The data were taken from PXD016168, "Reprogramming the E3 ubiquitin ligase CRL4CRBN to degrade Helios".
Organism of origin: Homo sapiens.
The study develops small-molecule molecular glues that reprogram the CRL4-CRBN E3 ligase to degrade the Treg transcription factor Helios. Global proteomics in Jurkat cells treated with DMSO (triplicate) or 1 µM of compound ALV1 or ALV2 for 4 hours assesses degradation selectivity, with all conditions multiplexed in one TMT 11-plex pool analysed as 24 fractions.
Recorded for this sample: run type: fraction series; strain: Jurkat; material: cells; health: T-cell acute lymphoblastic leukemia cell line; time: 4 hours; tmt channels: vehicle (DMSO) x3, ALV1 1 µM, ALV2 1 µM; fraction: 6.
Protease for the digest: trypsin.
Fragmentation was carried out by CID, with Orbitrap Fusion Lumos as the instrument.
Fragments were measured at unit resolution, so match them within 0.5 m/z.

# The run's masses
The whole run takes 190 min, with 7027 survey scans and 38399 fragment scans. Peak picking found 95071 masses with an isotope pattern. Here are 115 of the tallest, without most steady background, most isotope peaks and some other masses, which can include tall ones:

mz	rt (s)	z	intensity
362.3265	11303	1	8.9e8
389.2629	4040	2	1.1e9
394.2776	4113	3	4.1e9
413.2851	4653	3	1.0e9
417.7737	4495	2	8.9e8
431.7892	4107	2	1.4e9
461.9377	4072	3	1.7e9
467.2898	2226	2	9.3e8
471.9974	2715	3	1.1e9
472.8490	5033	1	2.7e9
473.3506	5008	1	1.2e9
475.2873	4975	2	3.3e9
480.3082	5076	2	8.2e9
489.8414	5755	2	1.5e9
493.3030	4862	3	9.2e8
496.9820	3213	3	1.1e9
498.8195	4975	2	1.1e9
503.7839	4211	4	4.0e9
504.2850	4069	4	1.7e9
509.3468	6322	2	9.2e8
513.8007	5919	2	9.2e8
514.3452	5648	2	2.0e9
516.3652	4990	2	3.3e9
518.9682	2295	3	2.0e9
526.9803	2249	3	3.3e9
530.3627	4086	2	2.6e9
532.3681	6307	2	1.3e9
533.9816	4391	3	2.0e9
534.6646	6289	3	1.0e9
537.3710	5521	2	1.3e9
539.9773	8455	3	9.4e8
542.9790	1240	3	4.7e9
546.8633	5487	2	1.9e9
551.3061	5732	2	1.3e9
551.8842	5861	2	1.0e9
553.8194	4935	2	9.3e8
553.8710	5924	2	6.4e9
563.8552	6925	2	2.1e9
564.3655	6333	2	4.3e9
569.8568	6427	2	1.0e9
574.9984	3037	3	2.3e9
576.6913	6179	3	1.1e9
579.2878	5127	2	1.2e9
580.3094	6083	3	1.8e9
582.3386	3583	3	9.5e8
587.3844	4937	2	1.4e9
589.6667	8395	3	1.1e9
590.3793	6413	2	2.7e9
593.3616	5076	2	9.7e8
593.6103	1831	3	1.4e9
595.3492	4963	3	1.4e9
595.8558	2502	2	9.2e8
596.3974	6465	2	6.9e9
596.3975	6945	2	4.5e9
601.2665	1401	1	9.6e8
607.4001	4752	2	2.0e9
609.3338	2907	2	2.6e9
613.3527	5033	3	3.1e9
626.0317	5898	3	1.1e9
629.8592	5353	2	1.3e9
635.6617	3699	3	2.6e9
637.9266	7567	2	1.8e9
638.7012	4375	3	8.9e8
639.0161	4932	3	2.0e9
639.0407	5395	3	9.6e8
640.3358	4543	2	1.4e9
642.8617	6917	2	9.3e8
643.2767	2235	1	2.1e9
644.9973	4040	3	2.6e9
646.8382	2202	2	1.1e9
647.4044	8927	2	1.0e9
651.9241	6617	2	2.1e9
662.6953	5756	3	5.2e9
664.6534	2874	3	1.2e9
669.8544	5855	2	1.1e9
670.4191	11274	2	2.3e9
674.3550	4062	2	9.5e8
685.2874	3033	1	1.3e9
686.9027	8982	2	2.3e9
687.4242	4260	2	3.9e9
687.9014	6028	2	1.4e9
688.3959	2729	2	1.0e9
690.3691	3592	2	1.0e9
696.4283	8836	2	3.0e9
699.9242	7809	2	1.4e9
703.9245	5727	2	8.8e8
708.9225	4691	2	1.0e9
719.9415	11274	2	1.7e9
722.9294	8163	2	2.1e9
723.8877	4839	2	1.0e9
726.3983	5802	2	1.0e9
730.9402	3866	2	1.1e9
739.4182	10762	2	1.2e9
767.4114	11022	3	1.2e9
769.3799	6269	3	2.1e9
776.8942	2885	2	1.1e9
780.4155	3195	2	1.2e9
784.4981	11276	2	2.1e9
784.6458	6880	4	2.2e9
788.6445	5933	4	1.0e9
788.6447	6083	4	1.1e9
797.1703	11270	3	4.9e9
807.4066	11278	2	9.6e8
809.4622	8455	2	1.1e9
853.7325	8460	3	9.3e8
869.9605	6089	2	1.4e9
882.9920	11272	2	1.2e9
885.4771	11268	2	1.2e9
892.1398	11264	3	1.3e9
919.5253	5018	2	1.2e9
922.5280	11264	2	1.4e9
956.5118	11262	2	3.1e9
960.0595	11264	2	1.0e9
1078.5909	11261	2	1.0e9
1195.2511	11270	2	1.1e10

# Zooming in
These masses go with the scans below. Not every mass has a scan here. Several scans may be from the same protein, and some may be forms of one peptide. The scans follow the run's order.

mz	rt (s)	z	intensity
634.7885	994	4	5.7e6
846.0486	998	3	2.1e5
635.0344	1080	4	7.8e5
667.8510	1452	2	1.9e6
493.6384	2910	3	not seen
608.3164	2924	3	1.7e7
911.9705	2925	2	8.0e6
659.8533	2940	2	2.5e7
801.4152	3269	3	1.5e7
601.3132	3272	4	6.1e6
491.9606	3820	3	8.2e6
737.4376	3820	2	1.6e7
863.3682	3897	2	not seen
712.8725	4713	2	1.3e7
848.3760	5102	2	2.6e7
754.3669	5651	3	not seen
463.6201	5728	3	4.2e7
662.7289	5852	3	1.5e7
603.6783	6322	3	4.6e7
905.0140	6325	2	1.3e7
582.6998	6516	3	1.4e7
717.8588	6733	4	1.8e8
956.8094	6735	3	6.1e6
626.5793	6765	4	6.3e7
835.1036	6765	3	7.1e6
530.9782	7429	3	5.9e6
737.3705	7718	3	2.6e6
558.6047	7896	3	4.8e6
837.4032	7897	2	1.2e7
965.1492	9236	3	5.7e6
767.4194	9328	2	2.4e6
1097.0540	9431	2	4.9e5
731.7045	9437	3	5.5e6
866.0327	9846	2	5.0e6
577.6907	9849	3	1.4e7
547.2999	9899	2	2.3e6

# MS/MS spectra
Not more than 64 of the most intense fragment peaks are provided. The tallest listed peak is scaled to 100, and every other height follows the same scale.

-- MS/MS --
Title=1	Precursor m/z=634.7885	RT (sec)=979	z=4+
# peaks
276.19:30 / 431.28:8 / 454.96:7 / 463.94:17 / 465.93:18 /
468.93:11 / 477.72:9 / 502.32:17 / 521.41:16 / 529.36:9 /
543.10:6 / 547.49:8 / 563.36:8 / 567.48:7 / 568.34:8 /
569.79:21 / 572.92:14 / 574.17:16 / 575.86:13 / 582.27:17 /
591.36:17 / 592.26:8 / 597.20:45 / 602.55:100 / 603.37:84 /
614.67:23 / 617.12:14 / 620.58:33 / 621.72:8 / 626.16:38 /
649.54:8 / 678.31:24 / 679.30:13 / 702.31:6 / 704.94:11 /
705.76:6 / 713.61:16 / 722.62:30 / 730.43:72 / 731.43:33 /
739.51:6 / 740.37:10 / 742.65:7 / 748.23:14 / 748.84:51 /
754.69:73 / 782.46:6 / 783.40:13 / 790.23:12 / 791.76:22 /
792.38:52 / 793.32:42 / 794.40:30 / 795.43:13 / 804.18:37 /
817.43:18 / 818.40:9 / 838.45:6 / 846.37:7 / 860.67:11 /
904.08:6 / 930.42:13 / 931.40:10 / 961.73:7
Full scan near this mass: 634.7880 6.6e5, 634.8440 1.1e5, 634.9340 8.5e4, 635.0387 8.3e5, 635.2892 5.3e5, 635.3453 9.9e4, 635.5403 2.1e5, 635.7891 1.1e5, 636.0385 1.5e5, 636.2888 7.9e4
Best hit: (+229.16)-GSQIDSHSSNSNYHDSWETR
Assignment confidence: 0.99
From: Zinc finger CCCH domain-containing protein 13 (ZC3H13, Q5T200)
Peak annotations: y_2 at 276.19, y_4 at 591.36, y_5 at 678.31, y_6 at 793.32, y_7 at 930.42, y_7++ at 465.93, y_8++ at 547.49, y_11++ at 704.94, y_12++ at 748.23, y_13++ at 791.76, y_14++ at 860.67, y_15++ at 904.08, y_16++ at 961.73, b_3 at 502.32, b_5 at 730.43, b_6 at 817.43, b_7++ at 477.72, b_8++ at 521.41, b_12++ at 722.62, b_13++ at 804.18, b_15+++ at 620.58, b_18+++ at 754.69, y_12-H2O++ at 739.51, y_4 isotope at 592.26, y_5 isotope at 679.30, b_5 isotope at 731.43, b_6 isotope at 818.40

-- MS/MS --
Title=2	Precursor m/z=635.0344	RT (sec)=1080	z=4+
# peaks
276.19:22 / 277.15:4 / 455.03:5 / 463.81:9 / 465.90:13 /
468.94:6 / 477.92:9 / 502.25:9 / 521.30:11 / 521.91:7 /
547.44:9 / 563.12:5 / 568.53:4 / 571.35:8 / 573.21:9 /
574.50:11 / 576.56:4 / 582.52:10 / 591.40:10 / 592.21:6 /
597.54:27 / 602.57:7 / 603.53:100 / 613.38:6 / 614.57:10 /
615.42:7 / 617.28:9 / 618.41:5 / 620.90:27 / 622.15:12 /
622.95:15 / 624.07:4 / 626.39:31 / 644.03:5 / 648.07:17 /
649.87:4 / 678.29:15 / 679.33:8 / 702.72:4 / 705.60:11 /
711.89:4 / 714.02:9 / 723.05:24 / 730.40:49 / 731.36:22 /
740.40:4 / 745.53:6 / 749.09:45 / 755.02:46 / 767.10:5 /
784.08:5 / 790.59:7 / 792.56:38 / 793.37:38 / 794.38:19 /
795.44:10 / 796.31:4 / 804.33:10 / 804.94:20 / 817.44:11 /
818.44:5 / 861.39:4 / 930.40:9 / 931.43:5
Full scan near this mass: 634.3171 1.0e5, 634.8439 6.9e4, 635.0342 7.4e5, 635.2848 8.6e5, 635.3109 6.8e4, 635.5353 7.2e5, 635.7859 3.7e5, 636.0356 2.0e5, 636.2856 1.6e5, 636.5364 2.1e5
Relative to scan 1, this peptide measures about 0.98 Da heavier. Recurring here: scan 1's b_18+++, y_2, y_4, y_5, y_6, y_7, y_7++ and y_8++.
Best hit: (+229.16)-GSQIDSHSSN(+0.98)SNYHDSWETR
Assignment confidence: 0.55
Other contenders: (+229.16)-GSQIDSHSSNSN(+0.98)YHDSWETR - 0.40
From: Zinc finger CCCH domain-containing protein 13 (ZC3H13, Q5T200)
Peak annotations (first sequence): y_2 at 276.19, y_4 at 591.40, y_5 at 678.29, y_6 at 793.37, y_7 at 930.40, y_7++ at 465.90, y_8++ at 547.44, y_10++ at 648.07, y_12++ at 749.09, y_13++ at 792.56, y_15+++ at 603.53, b_3 at 502.25, b_5 at 730.40, b_6 at 817.44, b_7++ at 477.92, b_8++ at 521.30, b_10++ at 622.15, b_12++ at 723.05, b_13++ at 804.33, b_15+++ at 620.90, b_18+++ at 755.02, b_12-H2O++ at 714.02, y_5 isotope at 679.33, b_5 isotope at 731.36, y_6 isotope at 794.38, b_6 isotope at 818.44, y_7 isotope at 931.43

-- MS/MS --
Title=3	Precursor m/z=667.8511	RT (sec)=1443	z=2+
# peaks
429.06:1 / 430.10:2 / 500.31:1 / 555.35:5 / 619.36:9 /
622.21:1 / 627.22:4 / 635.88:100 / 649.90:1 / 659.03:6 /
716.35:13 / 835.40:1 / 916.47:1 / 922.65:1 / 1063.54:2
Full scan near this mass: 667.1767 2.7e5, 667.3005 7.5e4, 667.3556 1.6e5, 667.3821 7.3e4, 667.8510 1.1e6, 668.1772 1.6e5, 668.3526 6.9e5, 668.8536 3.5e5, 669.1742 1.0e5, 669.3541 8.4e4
Best hit: (+229.16)-NGVTDLSM(+15.99)PR
Assignment confidence: 0.90
From: ADP-ribose glycohydrolase OARD1 (OARD1, Q9Y530)
Peak annotations: y_5 at 619.36, b_3 at 500.31, b_5 at 716.35, b_8 at 1063.54, precursor-H2O++ at 659.03

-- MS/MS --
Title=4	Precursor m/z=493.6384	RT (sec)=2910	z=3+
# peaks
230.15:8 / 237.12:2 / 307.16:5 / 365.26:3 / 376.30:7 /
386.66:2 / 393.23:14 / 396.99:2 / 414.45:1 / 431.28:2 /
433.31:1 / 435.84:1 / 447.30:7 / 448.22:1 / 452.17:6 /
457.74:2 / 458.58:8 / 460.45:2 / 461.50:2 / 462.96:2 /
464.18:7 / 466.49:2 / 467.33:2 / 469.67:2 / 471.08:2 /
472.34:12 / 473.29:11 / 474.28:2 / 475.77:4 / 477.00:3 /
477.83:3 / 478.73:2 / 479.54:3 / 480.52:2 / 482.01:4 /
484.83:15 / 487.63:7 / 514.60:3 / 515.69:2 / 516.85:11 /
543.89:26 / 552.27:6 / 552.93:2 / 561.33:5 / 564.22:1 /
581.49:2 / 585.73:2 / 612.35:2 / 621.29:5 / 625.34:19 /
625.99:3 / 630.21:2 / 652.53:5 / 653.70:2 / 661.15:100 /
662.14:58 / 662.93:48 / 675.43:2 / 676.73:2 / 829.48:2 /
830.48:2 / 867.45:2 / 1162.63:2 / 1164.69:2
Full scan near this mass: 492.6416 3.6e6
Best hit: not identified

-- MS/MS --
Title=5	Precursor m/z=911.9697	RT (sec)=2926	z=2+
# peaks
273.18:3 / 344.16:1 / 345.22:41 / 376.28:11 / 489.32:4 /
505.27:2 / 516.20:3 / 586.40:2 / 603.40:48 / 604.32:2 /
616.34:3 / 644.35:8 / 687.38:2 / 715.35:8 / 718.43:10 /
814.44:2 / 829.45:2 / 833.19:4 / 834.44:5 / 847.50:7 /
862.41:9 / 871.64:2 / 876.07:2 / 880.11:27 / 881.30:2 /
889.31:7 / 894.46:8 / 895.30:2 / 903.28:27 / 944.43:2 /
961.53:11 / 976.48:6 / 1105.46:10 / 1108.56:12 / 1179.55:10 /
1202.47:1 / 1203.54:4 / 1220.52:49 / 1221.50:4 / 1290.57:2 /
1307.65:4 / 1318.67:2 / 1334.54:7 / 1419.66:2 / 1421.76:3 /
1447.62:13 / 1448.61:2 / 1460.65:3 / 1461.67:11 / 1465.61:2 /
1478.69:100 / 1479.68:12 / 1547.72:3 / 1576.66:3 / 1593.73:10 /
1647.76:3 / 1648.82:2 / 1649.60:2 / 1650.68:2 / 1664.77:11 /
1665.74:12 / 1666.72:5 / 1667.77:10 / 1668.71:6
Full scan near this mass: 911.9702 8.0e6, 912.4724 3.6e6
Best hit: (+229.16)-N(+0.98)GNQAFNEDNLK(+229.16)
Assignment confidence: 0.95
From: Ragulator complex protein LAMTOR2 (LAMTOR2, Q9Y2Q5)
Peak annotations: y_1 at 376.28, y_2 at 489.32, y_3 at 603.40, y_4 at 718.43, y_5 at 847.50, y_6 at 961.53, y_7 at 1108.56, y_8 at 1179.55, y_9 at 1307.65, y_10 at 1421.76, y_11 at 1478.69, b_1 at 345.22, b_3 at 516.20, b_4 at 644.35, b_5 at 715.35, b_6 at 862.41, b_7 at 976.48, b_8 at 1105.46, b_9 at 1220.52, b_10 at 1334.54, b_11 at 1447.62, y_3-NH3 at 586.40, y_5-H2O at 829.45, y_6-NH3 at 944.43, y_9-NH3 at 1290.57, y_11-H2O at 1460.65, y_11-NH3 at 1461.67, b_9-H2O at 1202.47, b_9-NH3 at 1203.54, a_4 at 616.34, a_5 at 687.38, a_6 at 834.44, precursor-H2O++ at 903.28, y_3 isotope at 604.32, b_9 isotope at 1221.50, b_11 isotope at 1448.61, y_11 isotope at 1479.68

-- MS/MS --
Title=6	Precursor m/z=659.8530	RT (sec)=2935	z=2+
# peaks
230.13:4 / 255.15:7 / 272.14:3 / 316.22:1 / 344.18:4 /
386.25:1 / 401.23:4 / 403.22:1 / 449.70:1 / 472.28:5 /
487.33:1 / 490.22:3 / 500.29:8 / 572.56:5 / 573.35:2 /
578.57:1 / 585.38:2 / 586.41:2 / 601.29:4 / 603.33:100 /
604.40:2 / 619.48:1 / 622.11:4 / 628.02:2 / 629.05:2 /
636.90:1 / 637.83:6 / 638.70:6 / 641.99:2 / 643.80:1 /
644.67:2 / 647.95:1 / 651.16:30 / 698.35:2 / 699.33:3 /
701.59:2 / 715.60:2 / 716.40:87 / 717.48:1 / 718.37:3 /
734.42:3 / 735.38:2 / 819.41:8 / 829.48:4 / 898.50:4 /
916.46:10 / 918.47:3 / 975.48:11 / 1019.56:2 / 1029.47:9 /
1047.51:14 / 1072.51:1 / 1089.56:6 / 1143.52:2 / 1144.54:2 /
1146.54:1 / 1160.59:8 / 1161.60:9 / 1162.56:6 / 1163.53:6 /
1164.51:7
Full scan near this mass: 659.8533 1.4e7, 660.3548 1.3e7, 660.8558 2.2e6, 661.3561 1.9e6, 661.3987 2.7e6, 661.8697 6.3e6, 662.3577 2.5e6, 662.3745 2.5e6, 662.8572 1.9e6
Relative to scan 3, this peptide measures about 16.00 Da lighter. The peaks in common include scan 3's b_3 and b_5. Shifted by that mass: scan 3's b_8 to 1047.51, y_5 to 603.33.
Best hit: (+229.16)-NGVTDLSMPR
Assignment confidence: 0.99
From: ADP-ribose glycohydrolase OARD1 (OARD1, Q9Y530)
Peak annotations: y_2 at 272.14, y_3 at 403.22, y_4 at 490.22, y_5 at 603.33, y_6 at 718.37, y_7 at 819.41, y_8 at 918.47, y_9 at 975.48, b_1 at 344.18, b_2 at 401.23, b_3 at 500.29, b_4 at 601.29, b_5 at 716.40, b_6 at 829.48, b_7 at 916.46, b_8 at 1047.51, b_9 at 1144.54, y_2-NH3 at 255.15, y_5-H2O at 585.38, b_5-H2O at 698.35, b_5-NH3 at 699.33, b_7-H2O at 898.50, b_8-H2O at 1029.47, precursor-H2O++ at 651.16, y_5 isotope at 604.40, b_5 isotope at 717.48

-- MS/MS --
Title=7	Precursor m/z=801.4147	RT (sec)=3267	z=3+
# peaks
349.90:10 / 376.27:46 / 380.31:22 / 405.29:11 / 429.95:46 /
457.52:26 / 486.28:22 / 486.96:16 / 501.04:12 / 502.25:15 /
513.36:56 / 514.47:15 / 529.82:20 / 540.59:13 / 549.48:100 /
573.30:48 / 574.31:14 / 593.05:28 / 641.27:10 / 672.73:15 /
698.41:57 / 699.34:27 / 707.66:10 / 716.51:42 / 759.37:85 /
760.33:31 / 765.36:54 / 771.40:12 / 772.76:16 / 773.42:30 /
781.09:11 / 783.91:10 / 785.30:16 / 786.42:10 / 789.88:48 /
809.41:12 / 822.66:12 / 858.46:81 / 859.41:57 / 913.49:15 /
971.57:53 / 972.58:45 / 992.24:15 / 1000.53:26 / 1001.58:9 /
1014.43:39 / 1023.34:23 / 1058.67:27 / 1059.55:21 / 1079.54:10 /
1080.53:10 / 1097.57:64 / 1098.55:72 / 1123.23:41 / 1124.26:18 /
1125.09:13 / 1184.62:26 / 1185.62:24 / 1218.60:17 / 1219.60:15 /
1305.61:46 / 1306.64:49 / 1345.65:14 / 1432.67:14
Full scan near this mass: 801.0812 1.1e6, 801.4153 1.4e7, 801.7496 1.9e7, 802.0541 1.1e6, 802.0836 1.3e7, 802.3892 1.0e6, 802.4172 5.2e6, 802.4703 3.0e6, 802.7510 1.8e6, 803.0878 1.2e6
Best hit: (+229.16)-GSQAWVLSC(+57.02)SPSSQGQHK(+229.16)
Assignment confidence: 0.99
From: E3 ubiquitin-protein ligase RFWD3 (RFWD3, Q6PCD5)
Peak annotations: y_1 at 376.27, y_2 at 513.36, y_3 at 641.27, y_4 at 698.41, y_4++ at 349.90, y_6 at 913.49, y_6++ at 457.52, y_7 at 1000.53, y_7++ at 501.04, y_8 at 1097.57, y_8++ at 549.48, y_9 at 1184.62, y_9++ at 593.05, y_10++ at 672.73, y_11++ at 716.51, y_12++ at 772.76, y_13++ at 822.66, b_3 at 502.25, b_4 at 573.30, b_5 at 759.37, b_5++ at 380.31, b_6 at 858.46, b_7 at 971.57, b_9 at 1218.60, b_10 at 1305.61, b_17++ at 1014.43, y_5-NH3 at 809.41, y_8-H2O at 1079.54, y_8-NH3 at 1080.53, y_17++ or b_8 at 1058.67, y_2 isotope at 514.47, b_4 isotope at 574.31, y_4 isotope at 699.34, b_5 isotope at 760.33, b_6 isotope at 859.41, y_7 isotope at 1001.58, y_9 isotope at 1185.62, b_9 isotope at 1219.60

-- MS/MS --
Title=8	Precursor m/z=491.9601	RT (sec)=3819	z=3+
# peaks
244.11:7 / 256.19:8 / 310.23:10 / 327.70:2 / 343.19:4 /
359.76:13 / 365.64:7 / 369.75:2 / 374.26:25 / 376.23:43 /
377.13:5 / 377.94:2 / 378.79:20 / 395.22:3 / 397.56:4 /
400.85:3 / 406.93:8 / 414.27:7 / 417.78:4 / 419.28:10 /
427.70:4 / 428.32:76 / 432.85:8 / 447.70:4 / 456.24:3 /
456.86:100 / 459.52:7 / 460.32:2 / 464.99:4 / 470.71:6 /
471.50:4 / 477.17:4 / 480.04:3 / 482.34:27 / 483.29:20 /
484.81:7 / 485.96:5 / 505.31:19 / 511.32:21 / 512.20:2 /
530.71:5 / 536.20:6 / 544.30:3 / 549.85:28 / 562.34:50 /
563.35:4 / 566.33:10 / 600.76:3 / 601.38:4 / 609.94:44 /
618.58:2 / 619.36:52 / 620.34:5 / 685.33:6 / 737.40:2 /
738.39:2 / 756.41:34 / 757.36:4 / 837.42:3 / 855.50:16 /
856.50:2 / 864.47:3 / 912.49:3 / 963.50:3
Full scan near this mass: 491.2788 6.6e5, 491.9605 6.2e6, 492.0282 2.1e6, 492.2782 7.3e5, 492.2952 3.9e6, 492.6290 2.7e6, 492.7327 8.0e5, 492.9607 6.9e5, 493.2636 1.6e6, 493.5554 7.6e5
Best hit: (+229.16)-VNIEAVGGEK(+229.16)
Assignment confidence: 0.99
From: Terminal uridylyltransferase 4 (TUT4, Q5TAX3)
Peak annotations: y_1 at 376.23, y_2 at 505.31, y_3 at 562.34, y_4 at 619.36, y_4++ at 310.23, y_5++ at 359.76, y_6++ at 395.22, b_4 at 685.33, b_5 at 756.41, b_5++ at 378.79, b_6 at 855.50, b_6++ at 428.32, b_7 at 912.49, b_7++ at 456.86, b_9++ at 549.85, y_3-H2O at 544.30, y_4-H2O at 601.38, b_6-H2O++ at 419.28, y_1 isotope at 377.13, y_3 isotope at 563.35, y_4 isotope at 620.34, b_5 isotope at 757.36, b_6 isotope at 856.50

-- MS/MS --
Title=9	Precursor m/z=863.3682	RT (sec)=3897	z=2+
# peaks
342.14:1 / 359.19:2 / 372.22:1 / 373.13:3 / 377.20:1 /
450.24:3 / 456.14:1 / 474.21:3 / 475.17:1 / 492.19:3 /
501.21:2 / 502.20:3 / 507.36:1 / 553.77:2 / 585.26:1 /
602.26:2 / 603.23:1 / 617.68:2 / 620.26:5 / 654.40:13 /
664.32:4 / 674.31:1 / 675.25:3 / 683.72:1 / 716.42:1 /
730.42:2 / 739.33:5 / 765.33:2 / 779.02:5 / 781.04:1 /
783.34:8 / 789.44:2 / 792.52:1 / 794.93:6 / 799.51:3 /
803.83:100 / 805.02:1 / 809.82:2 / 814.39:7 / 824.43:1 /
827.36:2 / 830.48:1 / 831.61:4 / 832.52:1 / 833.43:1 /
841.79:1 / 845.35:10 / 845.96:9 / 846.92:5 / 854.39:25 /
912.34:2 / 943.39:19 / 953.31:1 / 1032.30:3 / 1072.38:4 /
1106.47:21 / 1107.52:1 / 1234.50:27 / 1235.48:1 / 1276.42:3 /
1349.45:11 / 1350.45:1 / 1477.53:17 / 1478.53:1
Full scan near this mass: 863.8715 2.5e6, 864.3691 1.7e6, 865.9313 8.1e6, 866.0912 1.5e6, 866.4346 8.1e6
Best hit: (+229.16)-GYGFC(+57.02)EYQDQET
Assignment confidence: 0.99
From: Cleavage stimulation factor subunit 2 tau variant (CSTF2T, Q9H0L4) (or a close relative)
Peak annotations: y_3 at 377.20, y_4 at 492.19, y_5 at 620.26, y_6 at 783.34, y_7 at 912.34, y_8 at 1072.38, y_10 at 1276.42, b_2 at 450.24, b_4 at 654.40, b_5 at 814.39, b_6 at 943.39, b_7 at 1106.47, b_8 at 1234.50, b_9 at 1349.45, b_10 at 1477.53, y_4-H2O at 474.21, precursor-H2O++ at 854.39, b_7 isotope at 1107.52, b_8 isotope at 1235.48, b_9 isotope at 1350.45, b_10 isotope at 1478.53

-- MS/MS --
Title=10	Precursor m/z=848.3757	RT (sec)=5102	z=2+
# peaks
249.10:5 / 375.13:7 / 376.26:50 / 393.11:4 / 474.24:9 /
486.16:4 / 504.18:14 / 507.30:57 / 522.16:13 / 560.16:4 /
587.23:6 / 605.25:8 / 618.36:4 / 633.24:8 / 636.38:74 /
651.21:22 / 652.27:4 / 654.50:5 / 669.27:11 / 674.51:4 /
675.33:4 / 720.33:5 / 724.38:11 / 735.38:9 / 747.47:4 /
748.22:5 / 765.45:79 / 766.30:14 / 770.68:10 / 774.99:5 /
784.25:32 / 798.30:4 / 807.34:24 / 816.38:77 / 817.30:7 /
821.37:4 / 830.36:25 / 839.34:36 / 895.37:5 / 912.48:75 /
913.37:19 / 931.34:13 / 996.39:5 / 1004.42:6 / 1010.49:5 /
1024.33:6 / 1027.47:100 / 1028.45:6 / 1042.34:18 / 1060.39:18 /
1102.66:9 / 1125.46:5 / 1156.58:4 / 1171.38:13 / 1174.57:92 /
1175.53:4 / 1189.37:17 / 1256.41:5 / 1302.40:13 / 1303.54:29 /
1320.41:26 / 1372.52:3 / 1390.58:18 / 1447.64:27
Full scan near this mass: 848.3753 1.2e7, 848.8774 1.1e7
Best hit: no confident match

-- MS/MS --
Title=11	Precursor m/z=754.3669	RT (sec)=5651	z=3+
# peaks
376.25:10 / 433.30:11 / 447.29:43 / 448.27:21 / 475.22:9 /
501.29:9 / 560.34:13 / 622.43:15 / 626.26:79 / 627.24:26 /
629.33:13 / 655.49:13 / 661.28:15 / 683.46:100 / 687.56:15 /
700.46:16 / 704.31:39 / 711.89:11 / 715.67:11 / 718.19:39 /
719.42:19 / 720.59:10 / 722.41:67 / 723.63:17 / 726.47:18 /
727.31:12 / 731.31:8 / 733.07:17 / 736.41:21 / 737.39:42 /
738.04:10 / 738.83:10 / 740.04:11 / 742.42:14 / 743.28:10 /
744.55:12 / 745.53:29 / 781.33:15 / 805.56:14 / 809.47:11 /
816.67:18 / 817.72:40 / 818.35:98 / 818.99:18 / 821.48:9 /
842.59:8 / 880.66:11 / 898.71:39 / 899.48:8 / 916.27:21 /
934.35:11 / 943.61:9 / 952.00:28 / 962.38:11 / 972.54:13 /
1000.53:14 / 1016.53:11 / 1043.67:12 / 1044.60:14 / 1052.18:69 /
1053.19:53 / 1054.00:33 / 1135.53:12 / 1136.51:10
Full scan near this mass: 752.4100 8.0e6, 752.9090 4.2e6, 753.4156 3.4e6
Best hit: unknown

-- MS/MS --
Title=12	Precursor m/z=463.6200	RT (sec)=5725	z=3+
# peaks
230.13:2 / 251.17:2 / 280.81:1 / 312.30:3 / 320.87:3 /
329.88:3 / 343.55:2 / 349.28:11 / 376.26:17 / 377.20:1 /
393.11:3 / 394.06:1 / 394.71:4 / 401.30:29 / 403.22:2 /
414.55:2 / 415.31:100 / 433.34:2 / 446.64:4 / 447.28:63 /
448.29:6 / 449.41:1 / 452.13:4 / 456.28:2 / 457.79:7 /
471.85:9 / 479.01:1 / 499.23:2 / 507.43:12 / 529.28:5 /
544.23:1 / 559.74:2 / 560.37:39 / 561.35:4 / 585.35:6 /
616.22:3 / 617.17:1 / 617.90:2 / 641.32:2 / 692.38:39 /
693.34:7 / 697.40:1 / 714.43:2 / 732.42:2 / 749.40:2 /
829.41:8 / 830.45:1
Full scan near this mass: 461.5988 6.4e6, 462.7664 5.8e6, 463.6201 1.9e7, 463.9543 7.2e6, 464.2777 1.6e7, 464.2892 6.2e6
Best hit: (+229.16)-WLYHLAK(+229.16)
Assignment confidence: 0.80
Other contenders: another sequence or form - 0.20
Peak annotations: y_1 at 376.26, y_2 at 447.28, y_3 at 560.37, y_4 at 697.40, y_4++ at 349.28, b_2 at 529.28, b_3 at 692.38, b_4 at 829.41, b_4++ at 415.31, b_5++ at 471.85, b_6++ at 507.43, y_1 isotope at 377.20, y_2 isotope at 448.29, y_3 isotope at 561.35, b_3 isotope at 693.34, b_4 isotope at 830.45

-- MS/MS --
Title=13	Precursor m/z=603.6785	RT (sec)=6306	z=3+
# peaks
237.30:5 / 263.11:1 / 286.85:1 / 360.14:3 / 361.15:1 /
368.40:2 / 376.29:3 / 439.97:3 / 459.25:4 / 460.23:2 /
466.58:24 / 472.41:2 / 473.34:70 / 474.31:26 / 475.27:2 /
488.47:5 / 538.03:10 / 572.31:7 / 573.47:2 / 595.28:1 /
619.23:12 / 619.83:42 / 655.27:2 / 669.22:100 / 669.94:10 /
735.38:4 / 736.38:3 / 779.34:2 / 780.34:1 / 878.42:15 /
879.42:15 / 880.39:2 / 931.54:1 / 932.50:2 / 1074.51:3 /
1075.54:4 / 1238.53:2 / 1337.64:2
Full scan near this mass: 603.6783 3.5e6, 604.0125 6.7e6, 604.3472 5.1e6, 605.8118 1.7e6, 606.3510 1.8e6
Best hit: (+229.16)-YQEEVPVYVPK(+229.16)
Assignment confidence: 0.99
From: Centromere/kinetochore protein zw10 homolog (ZW10, O43264)
Peak annotations: y_1 at 376.29, y_2 at 473.34, y_2++ at 237.30, y_3 at 572.31, y_4 at 735.38, y_6 at 931.54, y_6++ at 466.58, b_4 at 779.34, b_5 at 878.42, b_5++ at 439.97, b_6++ at 488.47, b_7 at 1074.51, b_7++ at 538.03, b_8++ at 619.23, b_9++ at 669.22, y_2 isotope at 474.31, y_3 isotope at 573.47

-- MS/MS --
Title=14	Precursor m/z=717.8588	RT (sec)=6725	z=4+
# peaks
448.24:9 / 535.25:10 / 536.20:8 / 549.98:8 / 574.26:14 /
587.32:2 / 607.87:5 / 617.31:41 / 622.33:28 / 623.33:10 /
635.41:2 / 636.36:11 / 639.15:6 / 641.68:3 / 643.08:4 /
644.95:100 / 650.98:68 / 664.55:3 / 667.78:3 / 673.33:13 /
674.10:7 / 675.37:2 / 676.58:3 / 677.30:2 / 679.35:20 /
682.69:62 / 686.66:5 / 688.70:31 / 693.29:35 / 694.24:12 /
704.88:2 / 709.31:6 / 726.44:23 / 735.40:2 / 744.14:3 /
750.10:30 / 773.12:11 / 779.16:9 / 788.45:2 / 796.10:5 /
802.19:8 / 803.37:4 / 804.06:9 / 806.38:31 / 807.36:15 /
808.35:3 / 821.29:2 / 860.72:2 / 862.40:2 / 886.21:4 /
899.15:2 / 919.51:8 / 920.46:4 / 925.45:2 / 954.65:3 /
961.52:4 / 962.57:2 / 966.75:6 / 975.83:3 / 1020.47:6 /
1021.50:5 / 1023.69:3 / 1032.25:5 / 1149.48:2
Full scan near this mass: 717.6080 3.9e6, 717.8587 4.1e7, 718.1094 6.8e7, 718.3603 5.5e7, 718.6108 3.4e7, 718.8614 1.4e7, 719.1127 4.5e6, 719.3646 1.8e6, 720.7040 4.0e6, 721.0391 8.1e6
Best hit: (+229.16)-DEIFQVHWSPHNETILASSGTDR
Assignment confidence: 0.99
From: Histone-binding protein RBBP7 (RBBP7, Q16576)
Peak annotations: y_4 at 448.24, y_5 at 535.25, y_6 at 622.33, y_7 at 693.29, y_8 at 806.38, y_9 at 919.51, y_10 at 1020.47, y_17++ at 954.65, b_3 at 587.32, b_5 at 862.40, b_6 at 961.52, b_7++ at 549.98, b_12+++ at 574.26, b_13+++ at 617.31, b_14+++ at 650.98, b_15+++ at 688.70, y_7-H2O at 675.37, y_6 isotope at 623.33, y_7 isotope at 694.24, y_8 isotope at 807.36, y_9 isotope at 920.46, b_6 isotope at 962.57, y_10 isotope at 1021.50

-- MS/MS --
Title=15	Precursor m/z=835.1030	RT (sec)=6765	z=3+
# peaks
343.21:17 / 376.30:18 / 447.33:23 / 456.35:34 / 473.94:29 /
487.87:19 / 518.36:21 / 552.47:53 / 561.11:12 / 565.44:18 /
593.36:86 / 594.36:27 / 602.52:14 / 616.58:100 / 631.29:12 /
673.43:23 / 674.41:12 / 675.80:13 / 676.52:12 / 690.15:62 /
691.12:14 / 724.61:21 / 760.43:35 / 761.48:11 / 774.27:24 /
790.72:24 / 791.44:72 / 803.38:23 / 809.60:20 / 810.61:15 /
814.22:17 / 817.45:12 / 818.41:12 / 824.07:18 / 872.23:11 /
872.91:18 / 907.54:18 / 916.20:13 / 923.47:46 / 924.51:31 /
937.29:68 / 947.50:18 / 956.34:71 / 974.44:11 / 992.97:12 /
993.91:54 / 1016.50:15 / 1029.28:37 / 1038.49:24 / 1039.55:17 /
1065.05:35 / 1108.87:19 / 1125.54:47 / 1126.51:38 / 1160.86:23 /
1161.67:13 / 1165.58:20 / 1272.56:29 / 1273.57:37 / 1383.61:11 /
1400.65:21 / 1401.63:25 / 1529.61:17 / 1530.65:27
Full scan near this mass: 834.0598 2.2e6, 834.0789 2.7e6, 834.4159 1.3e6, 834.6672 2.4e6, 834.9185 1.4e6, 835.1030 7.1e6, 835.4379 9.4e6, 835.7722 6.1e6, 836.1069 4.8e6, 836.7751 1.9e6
Best hit: (+229.16)-LLHPFHEQFSDYSGSQILR
Assignment confidence: 0.99
From: Midasin (MDN1, Q9NU22)
Peak annotations: y_6 at 673.43, y_7 at 760.43, y_8 at 923.47, y_9 at 1038.49, y_10 at 1125.54, y_11 at 1272.56, y_12 at 1400.65, y_13 at 1529.61, y_16++ at 956.34, b_1 at 343.21, b_2 at 456.35, b_3 at 593.36, b_6 at 974.44, b_6++ at 487.87, b_7++ at 552.47, b_9++ at 690.15, b_12++ at 872.91, b_13++ at 916.20, b_17++ at 1108.87, b_18++ at 1165.58, y_12-NH3 at 1383.61, b_10-H2O++ at 724.61, a_3 at 565.44, b_3 isotope at 594.36, y_6 isotope at 674.41, y_7 isotope at 761.48, y_8 isotope at 924.51, y_9 isotope at 1039.55, y_10 isotope at 1126.51

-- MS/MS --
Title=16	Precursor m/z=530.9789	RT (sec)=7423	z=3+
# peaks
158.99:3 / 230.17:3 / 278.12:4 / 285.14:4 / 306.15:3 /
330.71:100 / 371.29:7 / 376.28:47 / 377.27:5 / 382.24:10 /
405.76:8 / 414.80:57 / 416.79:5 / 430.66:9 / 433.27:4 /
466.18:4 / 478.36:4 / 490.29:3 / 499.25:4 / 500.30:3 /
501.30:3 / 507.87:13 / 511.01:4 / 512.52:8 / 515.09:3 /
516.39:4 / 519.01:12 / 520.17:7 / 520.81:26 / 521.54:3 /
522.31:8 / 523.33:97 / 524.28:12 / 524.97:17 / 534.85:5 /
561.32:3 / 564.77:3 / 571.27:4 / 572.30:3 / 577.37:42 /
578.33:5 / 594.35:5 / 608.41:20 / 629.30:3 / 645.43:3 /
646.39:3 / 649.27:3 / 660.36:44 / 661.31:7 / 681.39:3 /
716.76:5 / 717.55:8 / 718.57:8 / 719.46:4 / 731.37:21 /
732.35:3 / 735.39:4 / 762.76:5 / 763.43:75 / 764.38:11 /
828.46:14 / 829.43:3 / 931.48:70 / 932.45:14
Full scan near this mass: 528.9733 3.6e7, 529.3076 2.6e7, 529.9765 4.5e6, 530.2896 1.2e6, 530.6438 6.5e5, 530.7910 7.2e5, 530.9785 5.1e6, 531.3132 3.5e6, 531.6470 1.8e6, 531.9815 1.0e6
Best hit: (+229.16)-TFVWPAHFK(+229.16)
Assignment confidence: 0.99
From: Zinc finger protein 410 (ZNF410, Q86VK4)
Peak annotations: y_1 at 376.28, y_2 at 523.33, y_3 at 660.36, y_3++ at 330.71, y_4 at 731.37, y_5 at 828.46, y_5++ at 414.80, y_6++ at 507.87, b_2 at 478.36, b_3 at 577.37, b_4 at 763.43, b_4++ at 382.24, b_5++ at 430.66, b_6 at 931.48, b_7++ at 534.85, b_8++ at 608.41, precursor-H2O+++ at 524.97, immonium W at 158.99, y_1 isotope at 377.27, y_2 isotope at 524.28, b_3 isotope at 578.33, y_3 isotope at 661.31, y_4 isotope at 732.35, b_4 isotope at 764.38, y_5 isotope at 829.43, b_6 isotope at 932.45

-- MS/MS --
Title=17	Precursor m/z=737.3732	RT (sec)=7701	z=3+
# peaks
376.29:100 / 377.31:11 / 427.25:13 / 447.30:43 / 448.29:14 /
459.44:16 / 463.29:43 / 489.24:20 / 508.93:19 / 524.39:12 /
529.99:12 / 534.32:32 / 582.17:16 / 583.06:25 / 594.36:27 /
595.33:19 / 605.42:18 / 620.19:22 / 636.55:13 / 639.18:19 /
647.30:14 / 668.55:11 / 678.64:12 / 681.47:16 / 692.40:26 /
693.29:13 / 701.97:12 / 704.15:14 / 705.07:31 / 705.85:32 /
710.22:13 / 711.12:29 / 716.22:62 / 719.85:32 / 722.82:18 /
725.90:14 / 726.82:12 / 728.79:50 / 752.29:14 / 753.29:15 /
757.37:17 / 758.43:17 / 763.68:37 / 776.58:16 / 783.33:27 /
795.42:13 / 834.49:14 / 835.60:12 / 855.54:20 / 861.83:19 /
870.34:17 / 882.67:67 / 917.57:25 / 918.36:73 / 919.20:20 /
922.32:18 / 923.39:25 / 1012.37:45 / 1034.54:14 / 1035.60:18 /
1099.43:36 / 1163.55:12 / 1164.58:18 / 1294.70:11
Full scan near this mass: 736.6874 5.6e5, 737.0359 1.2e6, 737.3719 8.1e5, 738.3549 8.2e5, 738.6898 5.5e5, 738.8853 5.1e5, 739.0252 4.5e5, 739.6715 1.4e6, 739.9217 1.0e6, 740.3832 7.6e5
Best hit: (+229.16)-ATVGFESLEEC(+57.02)YM(+15.99)AK(+229.16) at M+1
Assignment confidence: 0.99
From: Dihydrolipoyllysine-residue acetyltransferase component of pyruvate dehydrogenase complex, mitochondrial (DLAT, P10515)
Peak annotations: y_1 at 376.29, y_2 at 447.30, y_3 at 594.36, y_4 at 757.37, y_5++ at 459.44, y_10++ at 753.29, b_6 at 834.49, b_8 at 1034.54, b_9 at 1163.55, b_8-H2O++ at 508.93, y_5 or b_14++ at 917.57, y_1 isotope at 377.31, y_2 isotope at 448.29

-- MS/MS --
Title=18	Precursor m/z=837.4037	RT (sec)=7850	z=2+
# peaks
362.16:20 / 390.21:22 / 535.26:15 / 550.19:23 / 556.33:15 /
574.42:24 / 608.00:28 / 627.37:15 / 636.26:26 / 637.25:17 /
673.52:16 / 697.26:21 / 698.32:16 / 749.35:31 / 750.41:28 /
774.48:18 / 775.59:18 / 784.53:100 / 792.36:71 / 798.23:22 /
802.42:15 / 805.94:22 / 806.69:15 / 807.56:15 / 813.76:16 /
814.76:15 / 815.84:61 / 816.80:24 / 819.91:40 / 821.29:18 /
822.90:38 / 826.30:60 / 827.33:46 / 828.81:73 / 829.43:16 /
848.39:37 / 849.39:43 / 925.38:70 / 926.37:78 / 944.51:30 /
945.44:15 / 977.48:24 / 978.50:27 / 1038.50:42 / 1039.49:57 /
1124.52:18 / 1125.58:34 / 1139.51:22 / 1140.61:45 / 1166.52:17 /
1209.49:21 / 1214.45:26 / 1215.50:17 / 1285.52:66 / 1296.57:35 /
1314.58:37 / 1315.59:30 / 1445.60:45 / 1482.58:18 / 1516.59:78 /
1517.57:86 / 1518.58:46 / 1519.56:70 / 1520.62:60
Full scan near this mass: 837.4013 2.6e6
Best hit: (+229.16)-C(+57.02)C(+57.02)FEVLTSSWR
Assignment confidence: 0.99
From: Midasin (MDN1, Q9NU22)
Peak annotations: y_4 at 535.26, y_5 at 636.26, y_6 at 749.35, y_7 at 848.39, y_8 at 977.48, y_9 at 1124.52, b_1 at 390.21, b_2 at 550.19, b_3 at 697.26, b_4 at 826.30, b_5 at 925.38, b_6 at 1038.50, b_7 at 1139.51, a_1 at 362.16, a_4 at 798.23

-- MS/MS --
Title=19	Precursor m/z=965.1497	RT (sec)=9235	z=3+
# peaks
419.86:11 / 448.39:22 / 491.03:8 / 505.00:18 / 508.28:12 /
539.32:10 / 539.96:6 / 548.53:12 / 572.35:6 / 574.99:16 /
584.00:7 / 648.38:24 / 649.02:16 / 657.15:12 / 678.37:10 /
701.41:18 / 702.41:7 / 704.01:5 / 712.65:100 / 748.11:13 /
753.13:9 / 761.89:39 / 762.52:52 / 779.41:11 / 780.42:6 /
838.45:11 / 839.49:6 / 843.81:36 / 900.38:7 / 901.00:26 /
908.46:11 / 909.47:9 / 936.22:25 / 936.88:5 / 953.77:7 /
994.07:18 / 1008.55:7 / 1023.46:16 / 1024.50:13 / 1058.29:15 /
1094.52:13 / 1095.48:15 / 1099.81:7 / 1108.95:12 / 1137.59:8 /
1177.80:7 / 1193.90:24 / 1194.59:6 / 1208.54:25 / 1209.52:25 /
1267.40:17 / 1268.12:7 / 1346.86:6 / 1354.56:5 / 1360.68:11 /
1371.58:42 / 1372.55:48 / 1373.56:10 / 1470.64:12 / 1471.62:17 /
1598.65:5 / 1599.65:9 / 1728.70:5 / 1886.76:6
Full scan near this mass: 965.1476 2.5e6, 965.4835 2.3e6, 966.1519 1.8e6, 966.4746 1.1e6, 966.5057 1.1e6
Best hit: (+229.16)-SLAAEHGLSAEQVYNADETGLFWR
Assignment confidence: 0.99
From: Jerky protein homolog (JRK, O75564)
Peak annotations: y_3 at 508.28, y_5 at 678.37, y_6 at 779.41, y_7 at 908.46, y_8 at 1023.46, y_9 at 1094.52, y_10 at 1208.54, y_11 at 1371.58, y_12 at 1470.64, y_13 at 1598.65, b_4 at 572.35, b_5 at 701.41, b_6 at 838.45, b_6++ at 419.86, b_7++ at 448.39, b_8 at 1008.55, b_8++ at 505.00, b_9 at 1095.48, b_9++ at 548.53, b_10++ at 584.00, b_11++ at 648.38, b_12++ at 712.65, b_13++ at 761.89, b_14++ at 843.81, b_16++ at 936.22, b_18++ at 1058.29, b_19++ at 1108.95, b_21++ at 1193.90, b_22++ at 1267.40, y_11-NH3 at 1354.56, b_5 isotope at 702.41, y_6 isotope at 780.42, b_6 isotope at 839.49, y_8 isotope at 1024.50

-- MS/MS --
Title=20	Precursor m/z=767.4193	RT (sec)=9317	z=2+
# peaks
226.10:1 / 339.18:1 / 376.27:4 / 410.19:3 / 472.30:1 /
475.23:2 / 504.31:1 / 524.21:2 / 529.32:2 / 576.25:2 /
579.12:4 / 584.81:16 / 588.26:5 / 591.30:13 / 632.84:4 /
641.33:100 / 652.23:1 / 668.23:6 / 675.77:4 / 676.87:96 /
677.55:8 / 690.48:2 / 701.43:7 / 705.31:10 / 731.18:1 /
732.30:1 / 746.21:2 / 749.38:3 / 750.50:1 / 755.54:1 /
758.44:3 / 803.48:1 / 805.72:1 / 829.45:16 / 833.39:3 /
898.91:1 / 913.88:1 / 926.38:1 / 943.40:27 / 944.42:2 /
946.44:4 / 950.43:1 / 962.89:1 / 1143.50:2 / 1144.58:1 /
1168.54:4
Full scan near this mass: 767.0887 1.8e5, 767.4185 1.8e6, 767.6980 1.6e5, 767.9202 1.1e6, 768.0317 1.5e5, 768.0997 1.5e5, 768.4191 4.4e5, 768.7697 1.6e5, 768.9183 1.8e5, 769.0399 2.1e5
Best hit: (+229.16)-NMLLQNPQLAY
Assignment confidence: 0.99
From: Cleavage stimulation factor subunit 2 tau variant (CSTF2T, Q9H0L4) (or a close relative)
Peak annotations: y_5 at 591.30, y_6 at 705.31, y_7 at 833.39, y_8 at 946.44, b_2 at 475.23, b_3 at 588.26, b_4 at 701.43, b_5 at 829.45, b_6 at 943.40, b_8 at 1168.54, precursor-H2O++ at 758.44, b_6 isotope at 944.42

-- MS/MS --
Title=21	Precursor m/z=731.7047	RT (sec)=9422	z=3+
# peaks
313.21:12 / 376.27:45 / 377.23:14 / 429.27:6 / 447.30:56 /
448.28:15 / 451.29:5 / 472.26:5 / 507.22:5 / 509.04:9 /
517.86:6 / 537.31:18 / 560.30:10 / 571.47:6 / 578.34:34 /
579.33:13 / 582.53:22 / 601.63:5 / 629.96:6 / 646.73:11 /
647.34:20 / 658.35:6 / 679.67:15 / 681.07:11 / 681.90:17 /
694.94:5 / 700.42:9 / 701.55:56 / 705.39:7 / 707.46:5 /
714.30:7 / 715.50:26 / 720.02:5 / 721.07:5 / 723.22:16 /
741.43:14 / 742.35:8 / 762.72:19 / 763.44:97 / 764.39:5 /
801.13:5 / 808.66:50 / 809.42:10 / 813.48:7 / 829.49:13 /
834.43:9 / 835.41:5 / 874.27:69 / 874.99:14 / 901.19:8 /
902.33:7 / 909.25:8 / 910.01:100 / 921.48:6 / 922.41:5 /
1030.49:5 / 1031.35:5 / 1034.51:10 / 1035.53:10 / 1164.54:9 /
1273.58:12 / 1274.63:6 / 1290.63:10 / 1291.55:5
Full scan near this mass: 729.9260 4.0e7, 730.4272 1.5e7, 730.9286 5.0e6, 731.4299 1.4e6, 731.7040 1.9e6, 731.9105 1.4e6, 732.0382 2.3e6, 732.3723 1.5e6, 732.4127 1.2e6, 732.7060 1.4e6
Best hit: (+229.16)-ATVGFESLEEC(+57.02)YMAK(+229.16)
Assignment confidence: 0.99
From: Dihydrolipoyllysine-residue acetyltransferase component of pyruvate dehydrogenase complex, mitochondrial (DLAT, P10515)
Peak annotations: y_1 at 376.27, y_2 at 447.30, y_3 at 578.34, y_4 at 741.43, y_5++ at 451.29, y_6 at 1030.49, b_5 at 705.39, b_6 at 834.43, b_7 at 921.48, b_8 at 1034.51, b_8++ at 517.86, b_9++ at 582.53, b_10++ at 646.73, b_12++ at 808.66, b_13++ at 874.27, b_14++ at 909.25, y_2-H2O at 429.27, y_3-H2O at 560.30, b_8-H2O++ at 509.04, y_1 isotope at 377.23, y_2 isotope at 448.28, y_3 isotope at 579.33, y_4 isotope at 742.35, b_6 isotope at 835.41

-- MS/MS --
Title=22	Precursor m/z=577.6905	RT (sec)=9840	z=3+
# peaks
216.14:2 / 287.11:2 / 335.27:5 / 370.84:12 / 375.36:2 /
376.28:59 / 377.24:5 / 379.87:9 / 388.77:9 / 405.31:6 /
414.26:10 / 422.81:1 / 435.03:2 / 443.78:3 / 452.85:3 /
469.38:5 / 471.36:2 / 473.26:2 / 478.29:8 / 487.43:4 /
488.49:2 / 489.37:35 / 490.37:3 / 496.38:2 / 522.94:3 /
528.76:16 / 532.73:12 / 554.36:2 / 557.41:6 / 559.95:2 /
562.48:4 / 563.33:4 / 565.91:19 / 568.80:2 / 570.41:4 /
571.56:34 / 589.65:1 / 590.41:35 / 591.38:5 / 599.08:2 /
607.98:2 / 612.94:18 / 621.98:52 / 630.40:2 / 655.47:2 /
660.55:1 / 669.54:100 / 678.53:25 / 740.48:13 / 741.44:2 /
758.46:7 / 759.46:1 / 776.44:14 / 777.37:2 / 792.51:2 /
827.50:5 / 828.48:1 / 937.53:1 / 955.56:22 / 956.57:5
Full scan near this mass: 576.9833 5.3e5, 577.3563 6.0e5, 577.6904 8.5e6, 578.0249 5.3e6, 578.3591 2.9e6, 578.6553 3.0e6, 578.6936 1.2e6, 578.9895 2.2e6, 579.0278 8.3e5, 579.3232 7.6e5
Best hit: (+229.16)-LQVVASQWTLK(+229.16)
Assignment confidence: 0.99
From: Midasin (MDN1, Q9NU22)
Peak annotations: y_1 at 376.28, y_2 at 489.37, y_3 at 590.41, y_4 at 776.44, y_4++ at 388.77, y_5++ at 452.85, y_6++ at 496.38, b_3 at 570.41, b_5 at 740.48, b_5++ at 370.84, b_6 at 827.50, b_6++ at 414.26, b_7 at 955.56, b_7++ at 478.29, b_8++ at 571.56, b_9++ at 621.98, b_10++ at 678.53, y_4-H2O at 758.46, y_5-H2O++ at 443.78, y_6-H2O++ at 487.43, y_7-H2O++ at 522.94, b_6-H2O++ at 405.31, b_7-H2O++ at 469.38, b_8-H2O++ at 562.48, b_9-H2O++ at 612.94, b_4 or b_10-H2O++ at 669.54, y_1 isotope at 377.24, y_2 isotope at 490.37, y_3 isotope at 591.38, b_5 isotope at 741.44, y_4-H2O isotope at 759.46, y_4 isotope at 777.37, b_6 isotope at 828.48, b_7 isotope at 956.57

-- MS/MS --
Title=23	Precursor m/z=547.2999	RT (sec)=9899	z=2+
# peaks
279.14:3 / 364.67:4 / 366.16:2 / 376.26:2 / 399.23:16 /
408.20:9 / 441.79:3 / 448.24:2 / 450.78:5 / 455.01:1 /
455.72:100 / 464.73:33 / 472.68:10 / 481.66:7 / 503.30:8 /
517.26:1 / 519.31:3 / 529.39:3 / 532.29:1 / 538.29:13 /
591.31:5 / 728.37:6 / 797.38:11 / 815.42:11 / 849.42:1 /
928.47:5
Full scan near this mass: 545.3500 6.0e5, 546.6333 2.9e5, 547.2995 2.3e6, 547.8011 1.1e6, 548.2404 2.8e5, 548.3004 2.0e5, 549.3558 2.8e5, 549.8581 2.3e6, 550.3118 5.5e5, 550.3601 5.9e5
Best hit: (+229.16)-LC(+57.02)PQSLF
Assignment confidence: 0.99
From: Midasin (MDN1, Q9NU22)
Peak annotations: y_2 at 279.14, y_3 at 366.16, y_5 at 591.31, b_2 at 503.30, b_4 at 728.37, b_5 at 815.42, b_6 at 928.47, b_5-H2O at 797.38, precursor-H2O++ at 538.29

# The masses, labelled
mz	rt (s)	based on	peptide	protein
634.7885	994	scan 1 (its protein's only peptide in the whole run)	(+229.16)-GSQIDSHSSNSNYHDSWETR	ZC3H13 (rests on one peptide)
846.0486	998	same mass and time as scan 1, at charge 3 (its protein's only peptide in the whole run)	(+229.16)-GSQIDSHSSNSNYHDSWETR	ZC3H13 (rests on one peptide)
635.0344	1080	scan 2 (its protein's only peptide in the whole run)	(+229.16)-GSQIDSHSSN(+0.98)SNYHDSWETR (site uncertain)	ZC3H13 (rests on one peptide)
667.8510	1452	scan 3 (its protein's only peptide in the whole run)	(+229.16)-NGVTDLSM(+15.99)PR	OARD1 (rests on one peptide)
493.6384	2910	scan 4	unassigned	-
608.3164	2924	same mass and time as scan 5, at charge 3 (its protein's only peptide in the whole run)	(+229.16)-N(+0.98)GNQAFNEDNLK(+229.16)	LAMTOR2 (rests on one peptide)
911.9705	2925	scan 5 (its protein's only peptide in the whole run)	(+229.16)-N(+0.98)GNQAFNEDNLK(+229.16)	LAMTOR2 (rests on one peptide)
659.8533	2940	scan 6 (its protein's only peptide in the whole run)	(+229.16)-NGVTDLSMPR	OARD1 (rests on one peptide)
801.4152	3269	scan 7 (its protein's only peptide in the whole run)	(+229.16)-GSQAWVLSC(+57.02)SPSSQGQHK(+229.16)	RFWD3 (rests on one peptide)
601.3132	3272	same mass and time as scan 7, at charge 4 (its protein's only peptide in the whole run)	(+229.16)-GSQAWVLSC(+57.02)SPSSQGQHK(+229.16)	RFWD3 (rests on one peptide)
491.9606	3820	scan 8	(+229.16)-VNIEAVGGEK(+229.16)	TUT4
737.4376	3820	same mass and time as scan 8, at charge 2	(+229.16)-VNIEAVGGEK(+229.16)	TUT4
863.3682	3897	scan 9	(+229.16)-GYGFC(+57.02)EYQDQET	CSTF2T (or a close relative)
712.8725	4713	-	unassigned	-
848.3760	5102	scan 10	unassigned	-
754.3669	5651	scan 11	unassigned	-
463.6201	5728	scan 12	(+229.16)-WLYHLAK(+229.16) (uncertain)	-
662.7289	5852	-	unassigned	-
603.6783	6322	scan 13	(+229.16)-YQEEVPVYVPK(+229.16)	ZW10
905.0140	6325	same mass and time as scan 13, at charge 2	(+229.16)-YQEEVPVYVPK(+229.16)	ZW10
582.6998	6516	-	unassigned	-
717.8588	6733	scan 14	(+229.16)-DEIFQVHWSPHNETILASSGTDR	RBBP7
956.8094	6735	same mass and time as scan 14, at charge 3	(+229.16)-DEIFQVHWSPHNETILASSGTDR	RBBP7
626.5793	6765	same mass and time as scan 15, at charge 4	(+229.16)-LLHPFHEQFSDYSGSQILR	MDN1
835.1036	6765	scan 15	(+229.16)-LLHPFHEQFSDYSGSQILR	MDN1
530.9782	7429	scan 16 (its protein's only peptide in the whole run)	(+229.16)-TFVWPAHFK(+229.16)	ZNF410 (rests on one peptide)
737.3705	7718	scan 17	(+229.16)-ATVGFESLEEC(+57.02)YM(+15.99)AK(+229.16) at M+1	DLAT
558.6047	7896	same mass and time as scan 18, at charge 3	(+229.16)-C(+57.02)C(+57.02)FEVLTSSWR	MDN1
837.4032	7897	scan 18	(+229.16)-C(+57.02)C(+57.02)FEVLTSSWR	MDN1
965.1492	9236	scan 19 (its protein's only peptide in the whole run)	(+229.16)-SLAAEHGLSAEQVYNADETGLFWR	JRK (rests on one peptide)
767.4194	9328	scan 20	(+229.16)-NMLLQNPQLAY	CSTF2T (or a close relative)
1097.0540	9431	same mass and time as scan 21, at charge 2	(+229.16)-ATVGFESLEEC(+57.02)YMAK(+229.16)	DLAT
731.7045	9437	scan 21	(+229.16)-ATVGFESLEEC(+57.02)YMAK(+229.16)	DLAT
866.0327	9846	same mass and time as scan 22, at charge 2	(+229.16)-LQVVASQWTLK(+229.16)	MDN1
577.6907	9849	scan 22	(+229.16)-LQVVASQWTLK(+229.16)	MDN1
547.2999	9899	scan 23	(+229.16)-LC(+57.02)PQSLF	MDN1

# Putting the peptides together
- Scans 9 and 20: 2 peptides of Cleavage stimulation factor subunit 2 tau variant (CSTF2T, Q9H0L4). These scans cover residues 58-69 and 160-170 of its 616 residues. Each could also come from a close relative.
- Scans 15, 18, 22 and 23: 4 peptides of Midasin (MDN1, Q9NU22). These scans cover residues 1331-1337, 2848-2858, 3069-3079 and 5434-5452 of its 5596 residues.